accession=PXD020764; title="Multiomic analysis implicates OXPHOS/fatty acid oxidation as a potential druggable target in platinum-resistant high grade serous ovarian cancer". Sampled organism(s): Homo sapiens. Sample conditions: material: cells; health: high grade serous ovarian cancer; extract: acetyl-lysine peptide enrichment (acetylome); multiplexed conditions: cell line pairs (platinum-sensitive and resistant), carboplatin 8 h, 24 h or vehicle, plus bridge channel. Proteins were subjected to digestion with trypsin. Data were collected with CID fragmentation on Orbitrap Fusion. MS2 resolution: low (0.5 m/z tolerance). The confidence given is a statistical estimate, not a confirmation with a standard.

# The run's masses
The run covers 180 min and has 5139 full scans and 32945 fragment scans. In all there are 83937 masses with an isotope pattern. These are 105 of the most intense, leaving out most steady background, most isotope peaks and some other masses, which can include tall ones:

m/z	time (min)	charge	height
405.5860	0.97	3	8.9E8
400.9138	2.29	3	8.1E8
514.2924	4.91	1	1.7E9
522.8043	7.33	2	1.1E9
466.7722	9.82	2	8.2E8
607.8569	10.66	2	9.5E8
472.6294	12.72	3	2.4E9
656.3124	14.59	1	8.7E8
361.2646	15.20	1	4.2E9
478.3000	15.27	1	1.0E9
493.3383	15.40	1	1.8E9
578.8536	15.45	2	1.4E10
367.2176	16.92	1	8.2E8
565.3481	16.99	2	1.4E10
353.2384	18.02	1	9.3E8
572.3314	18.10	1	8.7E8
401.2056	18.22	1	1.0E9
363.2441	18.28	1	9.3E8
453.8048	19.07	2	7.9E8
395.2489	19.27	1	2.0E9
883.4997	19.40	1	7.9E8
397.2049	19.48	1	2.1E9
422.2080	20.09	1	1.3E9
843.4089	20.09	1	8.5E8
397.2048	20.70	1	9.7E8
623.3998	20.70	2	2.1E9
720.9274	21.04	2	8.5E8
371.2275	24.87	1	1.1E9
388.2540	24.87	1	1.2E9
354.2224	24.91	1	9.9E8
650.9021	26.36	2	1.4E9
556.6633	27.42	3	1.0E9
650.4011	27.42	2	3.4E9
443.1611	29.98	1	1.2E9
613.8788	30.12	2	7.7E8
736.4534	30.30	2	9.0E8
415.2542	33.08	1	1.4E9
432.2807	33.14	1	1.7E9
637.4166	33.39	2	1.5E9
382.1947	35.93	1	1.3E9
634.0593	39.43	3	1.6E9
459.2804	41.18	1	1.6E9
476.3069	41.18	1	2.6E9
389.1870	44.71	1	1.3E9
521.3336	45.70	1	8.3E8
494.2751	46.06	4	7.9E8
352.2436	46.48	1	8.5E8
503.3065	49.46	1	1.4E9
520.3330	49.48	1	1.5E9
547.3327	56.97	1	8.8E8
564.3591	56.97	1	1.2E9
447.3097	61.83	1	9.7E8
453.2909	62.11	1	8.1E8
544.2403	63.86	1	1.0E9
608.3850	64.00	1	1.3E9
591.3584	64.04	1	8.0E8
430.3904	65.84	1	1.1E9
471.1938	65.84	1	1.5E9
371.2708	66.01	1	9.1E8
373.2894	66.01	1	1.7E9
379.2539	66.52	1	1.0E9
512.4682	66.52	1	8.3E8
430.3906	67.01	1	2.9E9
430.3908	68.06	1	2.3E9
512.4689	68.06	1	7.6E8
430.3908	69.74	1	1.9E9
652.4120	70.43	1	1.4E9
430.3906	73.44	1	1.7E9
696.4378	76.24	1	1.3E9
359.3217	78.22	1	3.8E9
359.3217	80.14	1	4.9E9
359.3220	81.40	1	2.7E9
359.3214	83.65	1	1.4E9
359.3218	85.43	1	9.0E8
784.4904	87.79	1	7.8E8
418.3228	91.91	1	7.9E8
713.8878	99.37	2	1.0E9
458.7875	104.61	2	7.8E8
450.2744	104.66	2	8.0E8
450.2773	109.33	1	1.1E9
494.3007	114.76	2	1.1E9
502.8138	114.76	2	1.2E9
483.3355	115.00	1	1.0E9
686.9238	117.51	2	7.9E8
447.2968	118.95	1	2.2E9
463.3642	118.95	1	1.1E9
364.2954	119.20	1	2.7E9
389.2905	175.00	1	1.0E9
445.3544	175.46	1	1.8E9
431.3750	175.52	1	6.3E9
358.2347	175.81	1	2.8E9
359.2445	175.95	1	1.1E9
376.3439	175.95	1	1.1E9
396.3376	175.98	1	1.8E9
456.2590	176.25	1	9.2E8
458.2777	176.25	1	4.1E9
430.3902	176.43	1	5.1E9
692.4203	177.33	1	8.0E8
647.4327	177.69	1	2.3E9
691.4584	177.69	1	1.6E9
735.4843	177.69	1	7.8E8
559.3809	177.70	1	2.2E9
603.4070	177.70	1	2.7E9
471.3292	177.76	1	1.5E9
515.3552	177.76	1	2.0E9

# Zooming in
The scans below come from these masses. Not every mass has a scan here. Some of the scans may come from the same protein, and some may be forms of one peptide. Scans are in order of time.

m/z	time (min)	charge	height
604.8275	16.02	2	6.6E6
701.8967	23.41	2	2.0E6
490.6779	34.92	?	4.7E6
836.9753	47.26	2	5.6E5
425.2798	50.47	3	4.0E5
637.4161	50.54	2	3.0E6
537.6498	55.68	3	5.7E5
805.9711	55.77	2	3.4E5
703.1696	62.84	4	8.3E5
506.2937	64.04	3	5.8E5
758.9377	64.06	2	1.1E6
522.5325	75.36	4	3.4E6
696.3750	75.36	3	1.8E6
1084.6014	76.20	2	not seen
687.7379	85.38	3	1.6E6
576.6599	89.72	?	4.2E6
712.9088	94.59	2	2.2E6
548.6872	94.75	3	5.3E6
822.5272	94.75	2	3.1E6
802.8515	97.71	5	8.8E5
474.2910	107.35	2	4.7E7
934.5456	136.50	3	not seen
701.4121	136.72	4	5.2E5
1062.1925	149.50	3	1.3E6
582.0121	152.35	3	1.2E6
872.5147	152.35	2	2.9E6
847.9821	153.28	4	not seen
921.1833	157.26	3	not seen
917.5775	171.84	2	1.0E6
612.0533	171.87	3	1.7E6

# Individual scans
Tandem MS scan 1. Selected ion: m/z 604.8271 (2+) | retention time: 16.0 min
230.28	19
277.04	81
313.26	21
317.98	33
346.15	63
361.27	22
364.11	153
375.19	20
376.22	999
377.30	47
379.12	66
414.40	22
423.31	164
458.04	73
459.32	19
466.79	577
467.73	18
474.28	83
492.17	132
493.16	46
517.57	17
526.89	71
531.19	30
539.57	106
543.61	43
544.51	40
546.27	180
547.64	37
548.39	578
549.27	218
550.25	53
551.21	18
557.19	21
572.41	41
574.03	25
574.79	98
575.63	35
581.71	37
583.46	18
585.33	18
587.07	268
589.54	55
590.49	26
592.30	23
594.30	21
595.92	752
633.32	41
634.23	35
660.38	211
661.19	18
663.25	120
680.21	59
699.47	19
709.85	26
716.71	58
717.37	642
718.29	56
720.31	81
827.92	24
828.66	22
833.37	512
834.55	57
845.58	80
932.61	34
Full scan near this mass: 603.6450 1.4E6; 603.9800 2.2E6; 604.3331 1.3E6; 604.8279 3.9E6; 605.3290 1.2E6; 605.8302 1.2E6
Proposed peptide: (ac)-AYSQGGGK(ac)K(tmt)
Posterior probability: 0.99
Source protein: Histone deacetylase 2 (HDAC2, Q92769)
Peaks accounted for: b2 (277.04); b3-H2O (346.15); b3 (364.11); y1 (376.22); y1+i (377.30); y6²⁺ (423.31); y7²⁺ (466.79); b4-H2O (474.28); b4 (492.17); b4+i (493.16); b5-H2O (531.19); y2 (546.27); y8²⁺ (548.39); y3-H2O (585.33); p-H2O²⁺ (595.92); y4 (660.38); y4+i (661.19); b7 (663.25); y5 (717.37); y5+i (718.29); b8 (833.37); b8+i (834.55); y6 (845.58); y7 (932.61)

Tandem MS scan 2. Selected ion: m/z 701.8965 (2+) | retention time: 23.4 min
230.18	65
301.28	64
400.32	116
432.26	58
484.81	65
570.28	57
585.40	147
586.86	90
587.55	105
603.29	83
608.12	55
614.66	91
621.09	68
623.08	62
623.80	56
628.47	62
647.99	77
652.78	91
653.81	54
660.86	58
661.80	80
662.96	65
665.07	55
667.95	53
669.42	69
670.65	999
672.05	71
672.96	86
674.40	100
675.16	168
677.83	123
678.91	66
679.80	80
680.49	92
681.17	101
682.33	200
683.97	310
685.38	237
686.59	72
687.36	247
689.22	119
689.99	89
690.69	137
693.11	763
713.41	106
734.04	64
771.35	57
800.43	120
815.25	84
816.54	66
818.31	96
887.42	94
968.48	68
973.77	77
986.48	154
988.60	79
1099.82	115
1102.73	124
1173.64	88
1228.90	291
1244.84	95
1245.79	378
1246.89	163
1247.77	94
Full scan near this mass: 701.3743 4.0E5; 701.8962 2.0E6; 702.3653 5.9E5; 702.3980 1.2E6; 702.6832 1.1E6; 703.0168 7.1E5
Proposed peptide: (tmt)-ANK(ac)QSSVLER
Posterior probability: 0.99
Source protein: Nucleoprotein TPR (TPR, P12270)
Peaks accounted for: b1 (301.28); y3-NH3 (400.32); b3 (585.40); y5 (603.29); a4 (685.38); p-H2O²⁺ (693.11); b4 (713.41); b5 (800.43); y7 (818.31); b6 (887.42); b7-H2O (968.48); b7 (986.48); y8 (988.60); b8 (1099.82); y9 (1102.73); b9 (1228.90)

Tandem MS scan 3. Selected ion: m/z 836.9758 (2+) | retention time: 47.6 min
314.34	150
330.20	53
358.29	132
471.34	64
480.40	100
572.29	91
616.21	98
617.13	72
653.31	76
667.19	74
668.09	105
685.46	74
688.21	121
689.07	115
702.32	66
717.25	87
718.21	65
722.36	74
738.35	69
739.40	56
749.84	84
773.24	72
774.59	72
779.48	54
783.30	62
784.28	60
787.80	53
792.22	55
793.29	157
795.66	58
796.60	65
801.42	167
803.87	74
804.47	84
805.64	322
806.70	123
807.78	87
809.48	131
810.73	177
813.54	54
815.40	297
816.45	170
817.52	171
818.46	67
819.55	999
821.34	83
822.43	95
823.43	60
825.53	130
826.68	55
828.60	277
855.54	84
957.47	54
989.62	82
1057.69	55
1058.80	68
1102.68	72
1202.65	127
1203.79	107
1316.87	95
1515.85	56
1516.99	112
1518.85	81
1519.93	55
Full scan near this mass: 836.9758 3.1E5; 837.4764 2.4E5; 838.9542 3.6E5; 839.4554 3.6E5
Proposed peptide: (tmt)-QITLK(ac)TTPASGER
Posterior probability: 0.99
Source protein: Nucleoprotein TPR (TPR, P12270)
Peaks accounted for: a1 (330.20); b1 (358.29); b2 (471.34); b3 (572.29); y6 (616.21); b4 (685.46); y7 (717.25); y8-NH3 (801.42); b5 (855.54); b7 (1057.69); y11 (1202.65); y11+i (1203.79)

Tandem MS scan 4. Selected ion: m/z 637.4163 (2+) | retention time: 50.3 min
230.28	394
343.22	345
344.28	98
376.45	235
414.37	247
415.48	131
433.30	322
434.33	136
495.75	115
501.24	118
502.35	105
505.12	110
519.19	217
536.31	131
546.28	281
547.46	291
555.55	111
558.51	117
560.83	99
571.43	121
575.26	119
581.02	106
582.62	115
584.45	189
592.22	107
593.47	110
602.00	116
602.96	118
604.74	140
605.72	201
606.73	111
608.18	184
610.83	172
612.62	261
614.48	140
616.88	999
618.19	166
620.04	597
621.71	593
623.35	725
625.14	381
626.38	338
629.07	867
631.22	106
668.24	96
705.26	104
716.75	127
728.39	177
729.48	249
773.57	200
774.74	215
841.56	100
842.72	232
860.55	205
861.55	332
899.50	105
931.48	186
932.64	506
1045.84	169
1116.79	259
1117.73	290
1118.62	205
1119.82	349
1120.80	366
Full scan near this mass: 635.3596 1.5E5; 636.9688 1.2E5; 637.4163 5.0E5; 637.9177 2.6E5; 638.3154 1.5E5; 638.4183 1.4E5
Proposed peptide: (tmt)-LASGK(ac)LGK(tmt)
Posterior probability: 0.99
Source protein: Protein AATF (AATF, Q9NY61)
Peaks accounted for: b1 (343.22); y1 (376.45); b2 (414.37); y2 (433.30); b3 (501.24); y3 (546.28); b4 (558.51); b5 (728.39); y5 (773.57); b6 (841.56); y6 (860.55); y7 (931.48)

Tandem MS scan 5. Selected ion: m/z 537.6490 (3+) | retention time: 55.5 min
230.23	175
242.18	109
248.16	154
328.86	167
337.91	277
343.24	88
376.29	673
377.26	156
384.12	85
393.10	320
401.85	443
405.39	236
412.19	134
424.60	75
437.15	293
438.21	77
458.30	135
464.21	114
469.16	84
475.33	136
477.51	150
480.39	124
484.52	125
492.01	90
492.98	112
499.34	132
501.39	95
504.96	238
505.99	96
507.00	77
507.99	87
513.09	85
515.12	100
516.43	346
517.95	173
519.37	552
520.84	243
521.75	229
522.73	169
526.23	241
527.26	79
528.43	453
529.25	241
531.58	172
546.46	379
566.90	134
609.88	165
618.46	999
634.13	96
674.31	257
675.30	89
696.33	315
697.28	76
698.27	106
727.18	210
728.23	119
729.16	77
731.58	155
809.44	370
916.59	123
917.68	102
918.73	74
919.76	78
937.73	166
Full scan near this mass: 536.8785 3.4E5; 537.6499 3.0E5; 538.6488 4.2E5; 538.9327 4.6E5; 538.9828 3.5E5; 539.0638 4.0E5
Proposed peptide: (tmt)-YTMALQQK(ac)K(tmt)
Posterior probability: 0.99
Source protein: Anaphase-promoting complex subunit 7 (ANAPC7, Q9UJX3)
Peaks accounted for: y3²⁺ (337.91); y1 (376.29); y1+i (377.26); b1 (393.10); y4²⁺ (401.85); b5²⁺ (405.39); y5²⁺ (458.30); b6²⁺ (469.16); y2-H2O (528.43); y2 (546.46); b8²⁺ (618.46); y3 (674.31); y3+i (675.30); b4 (696.33); b4+i (697.28); b5 (809.44)

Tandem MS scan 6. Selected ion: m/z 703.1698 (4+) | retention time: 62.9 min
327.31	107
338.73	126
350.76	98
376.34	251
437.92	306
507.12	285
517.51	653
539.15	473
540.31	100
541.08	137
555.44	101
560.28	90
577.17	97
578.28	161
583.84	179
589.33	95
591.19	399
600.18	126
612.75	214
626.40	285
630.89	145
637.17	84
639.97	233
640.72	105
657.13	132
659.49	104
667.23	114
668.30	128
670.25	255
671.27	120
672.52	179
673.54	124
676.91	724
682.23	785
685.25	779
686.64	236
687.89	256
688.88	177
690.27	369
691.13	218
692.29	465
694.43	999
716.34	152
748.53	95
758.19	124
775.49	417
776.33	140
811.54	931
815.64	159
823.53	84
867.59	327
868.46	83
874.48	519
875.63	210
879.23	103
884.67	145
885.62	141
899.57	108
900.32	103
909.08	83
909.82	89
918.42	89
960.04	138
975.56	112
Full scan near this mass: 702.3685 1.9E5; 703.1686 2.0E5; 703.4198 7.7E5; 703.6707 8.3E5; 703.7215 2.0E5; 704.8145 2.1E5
Proposed peptide: (tmt)-LK(tmt)PTNPAAQK(ac)ALTTPTHYK(tmt)
Posterior probability: 0.99
Source protein: Nuclear pore complex protein Nup98-Nup96 (NUP98, P52948)
Peaks accounted for: b2²⁺ (350.76); y1 (376.34); y5²⁺ (437.92); b5²⁺ (507.12); b10³⁺ (517.51); y2 (539.15); y2+i (540.31); b6²⁺ (555.44); b7²⁺ (591.19); b8²⁺ (626.40); y9²⁺ (630.89); a2 (672.52); b9²⁺ (690.27); b10²⁺ (775.49); y12²⁺ (815.64); b12²⁺ (867.59); y5 (874.48); y5+i (875.63); y14²⁺ (899.57); y6 (975.56)

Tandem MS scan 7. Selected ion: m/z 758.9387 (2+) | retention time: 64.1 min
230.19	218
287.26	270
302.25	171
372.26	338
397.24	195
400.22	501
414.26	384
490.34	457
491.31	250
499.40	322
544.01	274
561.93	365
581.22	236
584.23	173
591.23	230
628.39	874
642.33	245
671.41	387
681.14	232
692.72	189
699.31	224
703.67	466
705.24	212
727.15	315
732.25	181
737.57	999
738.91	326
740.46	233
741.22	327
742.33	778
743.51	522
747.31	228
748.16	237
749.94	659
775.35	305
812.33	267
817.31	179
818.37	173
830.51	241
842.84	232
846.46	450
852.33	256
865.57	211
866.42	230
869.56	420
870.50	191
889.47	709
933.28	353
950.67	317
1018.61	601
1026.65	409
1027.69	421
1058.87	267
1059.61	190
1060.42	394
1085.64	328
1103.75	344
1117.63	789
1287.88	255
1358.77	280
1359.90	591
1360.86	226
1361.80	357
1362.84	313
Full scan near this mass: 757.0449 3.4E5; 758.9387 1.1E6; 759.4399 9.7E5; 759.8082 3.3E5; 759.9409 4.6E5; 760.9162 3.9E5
Proposed peptide: (tmt)-GIVEFASK(ac)PAAR
Posterior probability: 0.99
Source protein: Splicing factor, proline- and glutamine-rich (SFPQ, P23246)
Peaks accounted for: b1 (287.26); a2 (372.26); y4-NH3 (397.24); b2 (400.22); y4 (414.26); b3 (499.40); y5 (584.23); b4 (628.39); y6 (671.41); y7 (742.33); p-H2O²⁺ (749.94); b5 (775.35); b6 (846.46); y8 (889.47); y9 (1018.61); b8-H2O (1085.64); b8 (1103.75); y10 (1117.63)

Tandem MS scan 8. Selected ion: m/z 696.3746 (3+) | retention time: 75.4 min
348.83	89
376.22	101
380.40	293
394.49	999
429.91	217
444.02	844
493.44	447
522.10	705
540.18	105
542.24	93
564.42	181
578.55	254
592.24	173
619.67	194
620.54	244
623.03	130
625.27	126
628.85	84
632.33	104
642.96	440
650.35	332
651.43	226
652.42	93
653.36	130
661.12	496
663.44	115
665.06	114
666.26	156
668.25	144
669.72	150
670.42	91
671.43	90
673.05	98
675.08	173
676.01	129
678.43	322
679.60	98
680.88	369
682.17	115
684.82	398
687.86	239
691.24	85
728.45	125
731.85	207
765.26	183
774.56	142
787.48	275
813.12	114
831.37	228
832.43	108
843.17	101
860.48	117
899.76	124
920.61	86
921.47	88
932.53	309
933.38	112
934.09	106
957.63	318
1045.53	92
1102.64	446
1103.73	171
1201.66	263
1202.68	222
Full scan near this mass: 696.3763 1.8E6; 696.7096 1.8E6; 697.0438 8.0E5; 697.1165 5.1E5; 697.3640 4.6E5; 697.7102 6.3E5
Proposed peptide: (tmt)-FIC(cam)HVVGITYQHIDR
Posterior probability: 0.99
Source protein: Eukaryotic translation initiation factor 3 subunit K (EIF3K, Q9UBQ5)
Peaks accounted for: b4²⁺ (394.49); b5²⁺ (444.02); b6²⁺ (493.44); b7²⁺ (522.10); b8²⁺ (578.55); b9²⁺ (628.85); b3 (650.35); y5 (668.25); b11²⁺ (774.56); b4 (787.48); y6 (831.37); y6+i (832.43); b12²⁺ (843.17); b13²⁺ (899.76); y7 (932.53); y7+i (933.38); y8 (1045.53); y9 (1102.64); y9+i (1103.73); y10 (1201.66); y10+i (1202.68)

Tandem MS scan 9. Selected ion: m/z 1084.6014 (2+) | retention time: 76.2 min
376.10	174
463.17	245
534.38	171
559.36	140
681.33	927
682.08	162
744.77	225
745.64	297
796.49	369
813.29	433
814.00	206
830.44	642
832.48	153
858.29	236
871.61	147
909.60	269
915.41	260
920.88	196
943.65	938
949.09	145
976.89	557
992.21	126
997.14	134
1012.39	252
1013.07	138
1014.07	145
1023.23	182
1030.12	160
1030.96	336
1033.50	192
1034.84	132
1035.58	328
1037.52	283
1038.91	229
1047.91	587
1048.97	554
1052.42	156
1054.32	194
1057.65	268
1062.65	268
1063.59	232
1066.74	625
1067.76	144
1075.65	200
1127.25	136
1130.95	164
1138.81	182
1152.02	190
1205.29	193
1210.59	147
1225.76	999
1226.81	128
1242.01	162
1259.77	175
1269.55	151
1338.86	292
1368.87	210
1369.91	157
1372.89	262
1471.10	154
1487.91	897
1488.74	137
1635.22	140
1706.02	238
Proposed peptide: (tmt)-SQNTK(ac)ISTQLDFASK(tmt)
Posterior probability: 0.99
Source protein: Nucleoprotein TPR (TPR, P12270)
Peaks accounted for: y3 (534.38); b3 (559.36); y4 (681.33); y5 (796.49); b5 (830.44); y6 (909.60); b6 (943.65); p-H2O²⁺ (1075.65); y8 (1138.81); y9 (1225.76); y9+i (1226.81); b9 (1259.77); y10 (1338.86); b10 (1372.89); b11 (1487.91); b11+i (1488.74); b13 (1706.02)

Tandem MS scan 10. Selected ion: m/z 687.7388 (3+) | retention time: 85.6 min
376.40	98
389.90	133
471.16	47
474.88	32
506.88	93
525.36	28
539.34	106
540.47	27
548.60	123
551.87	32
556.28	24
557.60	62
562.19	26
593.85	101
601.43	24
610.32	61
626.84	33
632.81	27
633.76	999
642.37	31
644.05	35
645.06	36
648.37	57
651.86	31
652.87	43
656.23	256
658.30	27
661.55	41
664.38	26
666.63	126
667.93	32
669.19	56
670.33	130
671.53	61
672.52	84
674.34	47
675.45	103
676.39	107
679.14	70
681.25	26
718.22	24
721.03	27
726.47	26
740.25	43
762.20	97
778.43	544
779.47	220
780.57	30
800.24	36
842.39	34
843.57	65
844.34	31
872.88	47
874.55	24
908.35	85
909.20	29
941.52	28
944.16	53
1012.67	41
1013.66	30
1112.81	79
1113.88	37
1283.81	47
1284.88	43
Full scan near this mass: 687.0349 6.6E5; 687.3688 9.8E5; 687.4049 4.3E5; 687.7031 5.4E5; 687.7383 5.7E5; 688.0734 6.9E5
Proposed peptide: (tmt)-EGVVVEVATK(ac)PAAYK(tmt)
Posterior probability: 0.99
Source protein: Protein capicua homolog (CIC, Q96RK0)
Peaks accounted for: y1 (376.40); y5²⁺ (389.90); b8²⁺ (506.88); y7²⁺ (525.36); y2 (539.34); y2+i (540.47); b9-H2O²⁺ (548.60); b10-H2O²⁺ or b10-NH3²⁺ (633.76); b10²⁺ (642.37); y4-NH3 (664.38); y4 (681.25); b12²⁺ (726.47); b13²⁺ (762.20); y5 (778.43); y5+i (779.47); b6 (842.39); b7 (941.52); b8 (1012.67); b8+i (1013.66); b10 (1283.81); b10+i (1284.88)

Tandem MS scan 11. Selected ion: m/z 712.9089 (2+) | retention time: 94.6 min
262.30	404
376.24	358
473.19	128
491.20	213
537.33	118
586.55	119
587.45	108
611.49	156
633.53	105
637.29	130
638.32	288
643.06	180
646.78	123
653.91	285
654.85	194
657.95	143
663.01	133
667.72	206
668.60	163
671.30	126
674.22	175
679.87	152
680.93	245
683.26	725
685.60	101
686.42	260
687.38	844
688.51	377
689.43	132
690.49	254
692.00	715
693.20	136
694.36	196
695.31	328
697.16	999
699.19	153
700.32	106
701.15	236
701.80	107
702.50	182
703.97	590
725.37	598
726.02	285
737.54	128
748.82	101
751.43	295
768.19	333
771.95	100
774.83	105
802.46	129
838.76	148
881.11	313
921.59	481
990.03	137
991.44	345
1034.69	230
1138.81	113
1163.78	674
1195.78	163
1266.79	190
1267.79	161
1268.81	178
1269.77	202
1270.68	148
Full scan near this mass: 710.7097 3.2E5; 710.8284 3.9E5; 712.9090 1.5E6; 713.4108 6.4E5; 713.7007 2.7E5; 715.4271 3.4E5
Proposed peptide: (tmt)-GFGFIK(ac)LESR
Posterior probability: 0.99
Source protein: Splicing factor, proline- and glutamine-rich (SFPQ, P23246)
Peaks accounted for: y2 (262.30); b3-H2O (473.19); b3 (491.20); b4 (638.32); y5 (674.22); p-H2O²⁺ (703.97); b5 (751.43); b6 (921.59); y8 (991.44); b7 (1034.69); y9 (1138.81); b8 (1163.78)

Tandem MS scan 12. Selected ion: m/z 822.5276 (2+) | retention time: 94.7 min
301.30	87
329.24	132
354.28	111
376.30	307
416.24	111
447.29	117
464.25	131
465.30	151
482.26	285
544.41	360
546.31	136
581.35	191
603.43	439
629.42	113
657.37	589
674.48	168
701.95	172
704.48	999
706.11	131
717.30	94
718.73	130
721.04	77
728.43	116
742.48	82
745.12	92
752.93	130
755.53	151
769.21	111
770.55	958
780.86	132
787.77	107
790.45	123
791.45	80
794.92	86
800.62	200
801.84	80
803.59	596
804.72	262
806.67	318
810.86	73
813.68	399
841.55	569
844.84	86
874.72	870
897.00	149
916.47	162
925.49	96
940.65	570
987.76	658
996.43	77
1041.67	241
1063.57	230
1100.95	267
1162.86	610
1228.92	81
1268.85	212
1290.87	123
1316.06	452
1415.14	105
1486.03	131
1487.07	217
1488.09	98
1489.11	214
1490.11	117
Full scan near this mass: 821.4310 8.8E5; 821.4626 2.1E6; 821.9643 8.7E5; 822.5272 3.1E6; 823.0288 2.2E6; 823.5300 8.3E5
Proposed peptide: (tmt)-VSQLLAVTGK(ac)K(tmt)
Posterior probability: 0.99
Source protein: Core-binding factor subunit beta (CBFB, Q13951)
Peaks accounted for: a1 (301.30); b1 (329.24); y1 (376.30); b2 (416.24); b3 (544.41); y2 (546.31); y3 (603.43); a4 (629.42); b4 (657.37); y4 (704.48); b5 (770.55); y5 (803.59); y5+i (804.72); p-H2O²⁺ (813.68); b6 (841.55); y6 (874.72); b7 (940.65); y7 (987.76); b8 (1041.67); y9 (1228.92); b10 (1268.85); y10 (1316.06)

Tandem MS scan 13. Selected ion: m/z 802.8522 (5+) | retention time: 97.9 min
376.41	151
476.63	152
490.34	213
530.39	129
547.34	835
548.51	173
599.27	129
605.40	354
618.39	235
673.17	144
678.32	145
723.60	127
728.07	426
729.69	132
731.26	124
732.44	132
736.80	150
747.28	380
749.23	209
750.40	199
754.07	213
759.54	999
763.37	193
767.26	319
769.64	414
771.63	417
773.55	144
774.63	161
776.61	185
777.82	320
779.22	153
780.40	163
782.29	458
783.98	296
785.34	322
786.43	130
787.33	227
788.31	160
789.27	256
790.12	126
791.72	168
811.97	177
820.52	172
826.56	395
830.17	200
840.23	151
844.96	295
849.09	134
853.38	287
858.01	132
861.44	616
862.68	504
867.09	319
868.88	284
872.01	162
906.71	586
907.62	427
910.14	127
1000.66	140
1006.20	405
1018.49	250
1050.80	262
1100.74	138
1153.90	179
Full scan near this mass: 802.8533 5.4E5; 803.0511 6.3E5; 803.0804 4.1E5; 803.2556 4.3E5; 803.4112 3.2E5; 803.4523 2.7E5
Proposed peptide: (tmt)-GIASTSDPPTANIK(tmt)PTPVVSTPSK(ac)VTAAAMAGNK(tmt) via the M+1 peak
Posterior probability: 0.85
Source protein: Nucleoprotein TPR (TPR, P12270)
Peaks accounted for: y1 (376.41); y2 (490.34); y3-NH3 or a4 (530.39); y3 (547.34); y3+i (548.51); y4 (618.39); y5-NH3 (732.44); y5 (749.23); y6 (820.52); b7 (861.44); b14²⁺ (906.71); y18²⁺ (1000.66)

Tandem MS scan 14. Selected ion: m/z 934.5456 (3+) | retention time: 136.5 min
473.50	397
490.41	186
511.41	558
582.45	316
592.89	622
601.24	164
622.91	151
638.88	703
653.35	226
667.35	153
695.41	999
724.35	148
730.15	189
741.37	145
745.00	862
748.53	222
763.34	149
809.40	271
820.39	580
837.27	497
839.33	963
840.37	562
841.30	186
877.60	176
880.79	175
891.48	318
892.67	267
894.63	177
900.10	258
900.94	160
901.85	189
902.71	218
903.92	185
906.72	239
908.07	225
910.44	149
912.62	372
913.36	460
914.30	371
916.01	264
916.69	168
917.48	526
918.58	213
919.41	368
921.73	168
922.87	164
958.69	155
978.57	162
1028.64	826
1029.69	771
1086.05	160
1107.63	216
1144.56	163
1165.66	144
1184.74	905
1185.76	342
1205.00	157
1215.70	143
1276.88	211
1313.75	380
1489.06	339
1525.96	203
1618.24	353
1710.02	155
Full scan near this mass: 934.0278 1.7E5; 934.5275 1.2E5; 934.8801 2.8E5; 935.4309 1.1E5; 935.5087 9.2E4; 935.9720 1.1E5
Proposed peptide: (tmt)-APIPQK(ac)QEILVEPEPLFGAPK(tmt)
Posterior probability: 0.99
Source protein: UBX domain-containing protein 7 (UBXN7, O94888)
Peaks accounted for: y2 (473.50); b3 (511.41); b8²⁺ (582.45); y9²⁺ (592.89); b9²⁺ (638.88); b10²⁺ (695.41); b11²⁺ (745.00); y5 (748.53); b12²⁺ (809.40); y13²⁺ (820.39); b6 (906.72); y7 (958.69); y9 (1184.74); y9+i (1185.76); b20-H2O²⁺ (1205.00); b9 (1276.88); y10 (1313.75); b11 (1489.06); y12 (1525.96)

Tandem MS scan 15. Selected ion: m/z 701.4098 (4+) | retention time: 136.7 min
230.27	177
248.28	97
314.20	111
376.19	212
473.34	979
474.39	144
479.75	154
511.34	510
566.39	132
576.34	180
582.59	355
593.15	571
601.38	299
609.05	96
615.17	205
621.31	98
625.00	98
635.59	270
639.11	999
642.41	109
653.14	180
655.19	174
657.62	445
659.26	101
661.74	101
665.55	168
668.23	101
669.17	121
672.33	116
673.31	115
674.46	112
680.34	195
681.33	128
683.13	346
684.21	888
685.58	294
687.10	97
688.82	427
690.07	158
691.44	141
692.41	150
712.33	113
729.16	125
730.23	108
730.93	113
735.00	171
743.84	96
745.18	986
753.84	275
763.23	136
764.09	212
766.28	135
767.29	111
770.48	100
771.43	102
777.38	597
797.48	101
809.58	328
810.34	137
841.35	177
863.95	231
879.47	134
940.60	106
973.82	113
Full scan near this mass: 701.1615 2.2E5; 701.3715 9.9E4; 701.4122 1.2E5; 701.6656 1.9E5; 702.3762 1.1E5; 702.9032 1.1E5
Proposed peptide: (tmt)-APIPQK(ac)QEILVEPEPLFGAPK(tmt) via the M+1 peak
Posterior probability: 0.75
Source protein: UBX domain-containing protein 7 (UBXN7, O94888), if the peptide is right
Peaks accounted for: y1 (376.19); y2 (473.34); y2+i (474.39); b3 (511.34); b8²⁺ (582.59); y9²⁺ (593.15); y4 (601.38); b9²⁺ (639.11); y10²⁺ (657.62); b11²⁺ (745.18); b12²⁺ (809.58)

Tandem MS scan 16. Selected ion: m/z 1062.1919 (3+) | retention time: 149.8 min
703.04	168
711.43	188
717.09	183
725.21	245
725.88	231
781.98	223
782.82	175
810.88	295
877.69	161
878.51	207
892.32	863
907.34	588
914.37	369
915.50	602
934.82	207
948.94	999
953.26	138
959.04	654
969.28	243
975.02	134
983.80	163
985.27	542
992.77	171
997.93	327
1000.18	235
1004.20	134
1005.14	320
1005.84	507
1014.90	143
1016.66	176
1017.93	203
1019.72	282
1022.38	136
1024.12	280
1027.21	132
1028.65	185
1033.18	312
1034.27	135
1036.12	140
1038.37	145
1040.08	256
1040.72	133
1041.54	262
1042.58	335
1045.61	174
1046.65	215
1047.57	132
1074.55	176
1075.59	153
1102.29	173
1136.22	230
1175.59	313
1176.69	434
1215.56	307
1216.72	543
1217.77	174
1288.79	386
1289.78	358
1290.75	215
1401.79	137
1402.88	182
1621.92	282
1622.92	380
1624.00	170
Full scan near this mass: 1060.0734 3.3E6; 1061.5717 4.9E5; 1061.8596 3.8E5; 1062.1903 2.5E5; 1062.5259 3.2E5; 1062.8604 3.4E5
Proposed peptide: (tmt)-DYEFMWN(deam)PHLGYILTC(cam)PSNLGTGLR
Posterior probability: 0.65
Also possible: (tmt)-DYEFMWNPHLGYILTC(cam)PSNLGTGLR via the M+1 peak (confidence 0.15)
Source protein: Creatine kinase B-type (CKB, P12277), if the peptide is right
Peaks accounted for (first sequence): b9²⁺ (725.88); b12²⁺ (892.32); y9 (914.37); b5 (915.50); b13²⁺ (948.94); y18²⁺ (985.27); b14²⁺ (1005.84); y19²⁺ (1042.58); y10 (1074.55); y11 (1175.59); b7 (1216.72); b7+i (1217.77); y12 (1288.79); y12+i (1289.78); y13 (1401.79); y15 (1621.92)

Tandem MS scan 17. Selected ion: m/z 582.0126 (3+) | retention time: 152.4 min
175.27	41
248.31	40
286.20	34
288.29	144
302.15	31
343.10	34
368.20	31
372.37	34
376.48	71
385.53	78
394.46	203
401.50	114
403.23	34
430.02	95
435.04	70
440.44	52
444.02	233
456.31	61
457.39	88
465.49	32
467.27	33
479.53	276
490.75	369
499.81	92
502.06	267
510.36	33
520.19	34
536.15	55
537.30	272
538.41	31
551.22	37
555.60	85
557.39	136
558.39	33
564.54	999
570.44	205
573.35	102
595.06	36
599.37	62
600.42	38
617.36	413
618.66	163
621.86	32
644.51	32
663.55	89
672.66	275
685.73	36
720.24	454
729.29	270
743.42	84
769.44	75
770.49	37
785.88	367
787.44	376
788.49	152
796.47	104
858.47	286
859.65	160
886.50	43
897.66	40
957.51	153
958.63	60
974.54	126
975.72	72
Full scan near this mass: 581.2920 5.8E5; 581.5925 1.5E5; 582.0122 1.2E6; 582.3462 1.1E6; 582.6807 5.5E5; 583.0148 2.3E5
Proposed peptide: (tmt)-LLTWDVK(ac)DTLLR
Posterior probability: 0.99
Source protein: Haloacid dehalogenase-like hydrolase domain-containing protein 3 (HDHD3, Q9BSH5)
Peaks accounted for: y2 (288.29); b1 (343.10); y6²⁺ (394.46); y7²⁺ (444.02); b2 (456.31); b6²⁺ (479.53); b3 (557.39); b3+i (558.39); b7²⁺ (564.54); y5-H2O (599.37); y5 (617.36); b8²⁺ (621.86); b9-H2O²⁺ (663.55); b9²⁺ (672.66); b10²⁺ (729.29); b4 (743.42); y6-H2O (769.44); y6-H2O+i (770.49); b11²⁺ (785.88); y6 (787.44); y6+i (788.49); b5 (858.47); b5+i (859.65); y7 (886.50); b6 (957.51); b6+i (958.63)

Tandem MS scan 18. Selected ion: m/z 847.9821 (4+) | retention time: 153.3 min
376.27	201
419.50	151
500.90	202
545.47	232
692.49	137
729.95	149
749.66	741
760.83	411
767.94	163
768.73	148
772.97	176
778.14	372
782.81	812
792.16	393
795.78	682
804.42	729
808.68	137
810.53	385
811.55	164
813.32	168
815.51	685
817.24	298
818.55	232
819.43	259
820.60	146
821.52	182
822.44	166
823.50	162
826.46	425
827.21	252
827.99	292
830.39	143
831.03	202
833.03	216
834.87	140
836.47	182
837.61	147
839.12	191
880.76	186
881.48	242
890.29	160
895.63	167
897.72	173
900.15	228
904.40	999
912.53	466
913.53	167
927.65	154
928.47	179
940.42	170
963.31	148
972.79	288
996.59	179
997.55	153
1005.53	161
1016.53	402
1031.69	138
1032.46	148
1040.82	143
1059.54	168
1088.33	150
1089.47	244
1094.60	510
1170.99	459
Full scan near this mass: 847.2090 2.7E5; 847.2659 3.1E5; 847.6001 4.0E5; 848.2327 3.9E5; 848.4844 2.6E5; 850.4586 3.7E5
Proposed peptide: (tmt)-VLVQVSYAIGVSHPLSISIFHYGTSQK(tmt)
Posterior probability: 0.99
Source protein: S-adenosylmethionine synthase isoform type-2 (MAT2A, P31153)
Peaks accounted for: y1 (376.27); y4 (692.49); y5 (749.66); b13²⁺ (792.16); y14²⁺ (904.40); y6 (912.53); y6+i (913.53); b16²⁺ (940.42); y15²⁺ (972.79); y16²⁺ (1016.53); b18²⁺ (1040.82); b19-H2O²⁺ (1088.33); b20²⁺ (1170.99)

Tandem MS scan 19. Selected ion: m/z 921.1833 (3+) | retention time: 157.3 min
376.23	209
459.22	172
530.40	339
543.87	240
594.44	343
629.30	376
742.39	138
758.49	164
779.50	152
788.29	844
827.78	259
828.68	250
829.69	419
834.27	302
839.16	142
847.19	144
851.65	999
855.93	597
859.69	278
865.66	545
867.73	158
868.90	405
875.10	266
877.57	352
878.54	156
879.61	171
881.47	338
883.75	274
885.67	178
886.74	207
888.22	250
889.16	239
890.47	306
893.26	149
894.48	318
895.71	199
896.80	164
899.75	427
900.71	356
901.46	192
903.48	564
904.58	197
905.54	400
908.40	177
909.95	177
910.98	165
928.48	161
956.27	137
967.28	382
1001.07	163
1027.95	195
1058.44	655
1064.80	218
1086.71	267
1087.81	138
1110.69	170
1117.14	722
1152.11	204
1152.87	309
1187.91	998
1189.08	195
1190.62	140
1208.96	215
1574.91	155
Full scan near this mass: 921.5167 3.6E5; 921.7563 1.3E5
Proposed peptide: (tmt)-NSITLTNLTPGTEYVVSIVALNGR
Posterior probability: 0.99
Source protein: Fibronectin (FN1, P02751)
Peaks accounted for: y4 (459.22); y5 (530.40); y6 (629.30); y7 (742.39); b5 (758.49); y15²⁺ (788.29); y8 (829.69); b6 (859.69); y9 (928.48); b16²⁺ (967.28); y10 (1027.95); b18-H2O²⁺ (1058.44); b8 (1086.71); b8+i (1087.81); b20²⁺ (1152.11); b9 (1187.91); b9+i (1189.08); y11 (1190.62); b21²⁺ (1208.96); y15 (1574.91)

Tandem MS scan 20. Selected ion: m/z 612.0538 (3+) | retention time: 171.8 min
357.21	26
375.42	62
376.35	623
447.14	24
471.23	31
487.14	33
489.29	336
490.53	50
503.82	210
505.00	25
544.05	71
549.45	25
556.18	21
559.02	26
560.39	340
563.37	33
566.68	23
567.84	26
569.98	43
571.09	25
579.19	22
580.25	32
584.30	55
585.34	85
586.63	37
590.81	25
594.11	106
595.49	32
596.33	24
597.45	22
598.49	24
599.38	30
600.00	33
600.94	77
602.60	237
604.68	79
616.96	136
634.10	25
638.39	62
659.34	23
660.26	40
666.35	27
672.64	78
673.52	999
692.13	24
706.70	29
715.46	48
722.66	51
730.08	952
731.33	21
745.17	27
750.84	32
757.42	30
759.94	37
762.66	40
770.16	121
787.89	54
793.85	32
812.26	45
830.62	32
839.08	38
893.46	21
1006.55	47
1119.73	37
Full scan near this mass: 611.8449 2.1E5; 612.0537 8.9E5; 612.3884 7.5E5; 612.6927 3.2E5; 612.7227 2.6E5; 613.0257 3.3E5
Proposed peptide: (tmt)-SVQSDFLLIILK(tmt)
Posterior probability: 0.99
Source protein: ATP-dependent RNA helicase DHX29 (DHX29, Q7Z478)
Peaks accounted for: y1 (376.35); y2 (489.29); b7²⁺ (503.82); b8²⁺ (560.39); y3-NH3 (585.34); y8²⁺ or y3 (602.60); b9²⁺ (616.96); b10²⁺ (673.52); y4 (715.46); b11²⁺ (730.08); b6 (893.46); b7 (1006.55); b8 (1119.73)

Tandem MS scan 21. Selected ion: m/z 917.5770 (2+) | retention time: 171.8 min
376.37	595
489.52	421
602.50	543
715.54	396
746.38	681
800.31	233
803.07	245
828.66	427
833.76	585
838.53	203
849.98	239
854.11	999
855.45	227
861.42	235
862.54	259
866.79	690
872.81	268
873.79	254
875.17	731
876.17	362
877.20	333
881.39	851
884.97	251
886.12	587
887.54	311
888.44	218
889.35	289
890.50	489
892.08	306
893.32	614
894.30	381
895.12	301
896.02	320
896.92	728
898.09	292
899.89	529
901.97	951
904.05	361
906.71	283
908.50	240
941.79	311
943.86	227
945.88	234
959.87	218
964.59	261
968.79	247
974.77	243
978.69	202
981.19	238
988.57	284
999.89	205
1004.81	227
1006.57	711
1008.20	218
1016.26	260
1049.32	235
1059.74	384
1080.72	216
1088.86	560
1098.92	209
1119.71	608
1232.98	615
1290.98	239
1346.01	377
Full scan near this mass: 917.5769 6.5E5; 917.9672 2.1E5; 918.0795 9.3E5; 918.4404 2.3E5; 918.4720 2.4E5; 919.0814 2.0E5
The same neutral mass as scan 20, at another charge and at about the same time. Shared peaks include that scan's b7, b8, y1, y2 and y4.
Proposed peptide: (tmt)-SVQSDFLLIILK(tmt)
Posterior probability: 0.99
Source protein: ATP-dependent RNA helicase DHX29 (DHX29, Q7Z478)
Peaks accounted for: y1 (376.37); y2 (489.52); y3 (602.50); y4 (715.54); b5 (746.38); y5 (828.66); p-H2O²⁺ (908.50); y6 (941.79); b7-H2O (988.57); b7 (1006.57); y7 (1088.86); b8 (1119.71); y9 (1290.98)

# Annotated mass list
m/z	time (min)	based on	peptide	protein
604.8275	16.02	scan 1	(ac)-AYSQGGGK(ac)K(tmt)	HDAC2
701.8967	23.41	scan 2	(tmt)-ANK(ac)QSSVLER	TPR
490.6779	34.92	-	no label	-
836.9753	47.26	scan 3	(tmt)-QITLK(ac)TTPASGER	TPR
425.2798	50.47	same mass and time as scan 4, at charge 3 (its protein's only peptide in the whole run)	(tmt)-LASGK(ac)LGK(tmt)	AATF (rests on one peptide)
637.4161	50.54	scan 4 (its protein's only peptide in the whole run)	(tmt)-LASGK(ac)LGK(tmt)	AATF (rests on one peptide)
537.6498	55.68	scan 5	(tmt)-YTMALQQK(ac)K(tmt)	ANAPC7
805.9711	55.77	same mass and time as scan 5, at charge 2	(tmt)-YTMALQQK(ac)K(tmt)	ANAPC7
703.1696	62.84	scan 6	(tmt)-LK(tmt)PTNPAAQK(ac)ALTTPTHYK(tmt)	NUP98
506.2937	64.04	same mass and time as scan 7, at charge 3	(tmt)-GIVEFASK(ac)PAAR	SFPQ
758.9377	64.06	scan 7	(tmt)-GIVEFASK(ac)PAAR	SFPQ
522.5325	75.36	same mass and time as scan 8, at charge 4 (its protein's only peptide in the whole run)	(tmt)-FIC(cam)HVVGITYQHIDR	EIF3K (rests on one peptide)
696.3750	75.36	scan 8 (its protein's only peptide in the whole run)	(tmt)-FIC(cam)HVVGITYQHIDR	EIF3K (rests on one peptide)
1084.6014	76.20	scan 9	(tmt)-SQNTK(ac)ISTQLDFASK(tmt)	TPR
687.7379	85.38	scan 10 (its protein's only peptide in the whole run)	(tmt)-EGVVVEVATK(ac)PAAYK(tmt)	CIC (rests on one peptide)
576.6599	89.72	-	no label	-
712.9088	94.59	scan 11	(tmt)-GFGFIK(ac)LESR	SFPQ
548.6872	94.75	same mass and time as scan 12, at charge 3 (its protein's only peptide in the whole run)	(tmt)-VSQLLAVTGK(ac)K(tmt)	CBFB (rests on one peptide)
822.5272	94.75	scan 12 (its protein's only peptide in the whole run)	(tmt)-VSQLLAVTGK(ac)K(tmt)	CBFB (rests on one peptide)
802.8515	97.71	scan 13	(tmt)-GIASTSDPPTANIK(tmt)PTPVVSTPSK(ac)VTAAAMAGNK(tmt) via the M+1 peak	TPR
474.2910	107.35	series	likely an ethoxylated polymer, in a series with steps of C2H4O	-
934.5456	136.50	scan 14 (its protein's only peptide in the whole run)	(tmt)-APIPQK(ac)QEILVEPEPLFGAPK(tmt)	UBXN7 (rests on one peptide)
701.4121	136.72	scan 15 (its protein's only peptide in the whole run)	(tmt)-APIPQK(ac)QEILVEPEPLFGAPK(tmt) via the M+1 peak (uncertain)	UBXN7, if the peptide is right (rests on one peptide)
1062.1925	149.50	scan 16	(tmt)-DYEFMWN(deam)PHLGYILTC(cam)PSNLGTGLR (uncertain)	CKB, if the peptide is right
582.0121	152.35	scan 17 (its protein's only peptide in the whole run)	(tmt)-LLTWDVK(ac)DTLLR	HDHD3 (rests on one peptide)
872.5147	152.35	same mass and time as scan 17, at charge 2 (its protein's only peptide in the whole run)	(tmt)-LLTWDVK(ac)DTLLR	HDHD3 (rests on one peptide)
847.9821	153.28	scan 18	(tmt)-VLVQVSYAIGVSHPLSISIFHYGTSQK(tmt)	MAT2A
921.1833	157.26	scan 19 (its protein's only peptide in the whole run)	(tmt)-NSITLTNLTPGTEYVVSIVALNGR	FN1 (rests on one peptide)
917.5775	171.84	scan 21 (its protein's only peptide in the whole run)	(tmt)-SVQSDFLLIILK(tmt)	DHX29 (rests on one peptide)
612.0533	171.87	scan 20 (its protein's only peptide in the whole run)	(tmt)-SVQSDFLLIILK(tmt)	DHX29 (rests on one peptide)

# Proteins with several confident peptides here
- Scans 2, 3, 9 and 13: 4 peptides of Nucleoprotein TPR (TPR, P12270). These scans cover residues 475-484, 709-723 and 1644-1690 of its 2363 residues.
- Scans 7 and 11: 2 peptides of Splicing factor, proline- and glutamine-rich (SFPQ, P23246). These scans cover residues 333-342 and 414-425 of its 707 residues.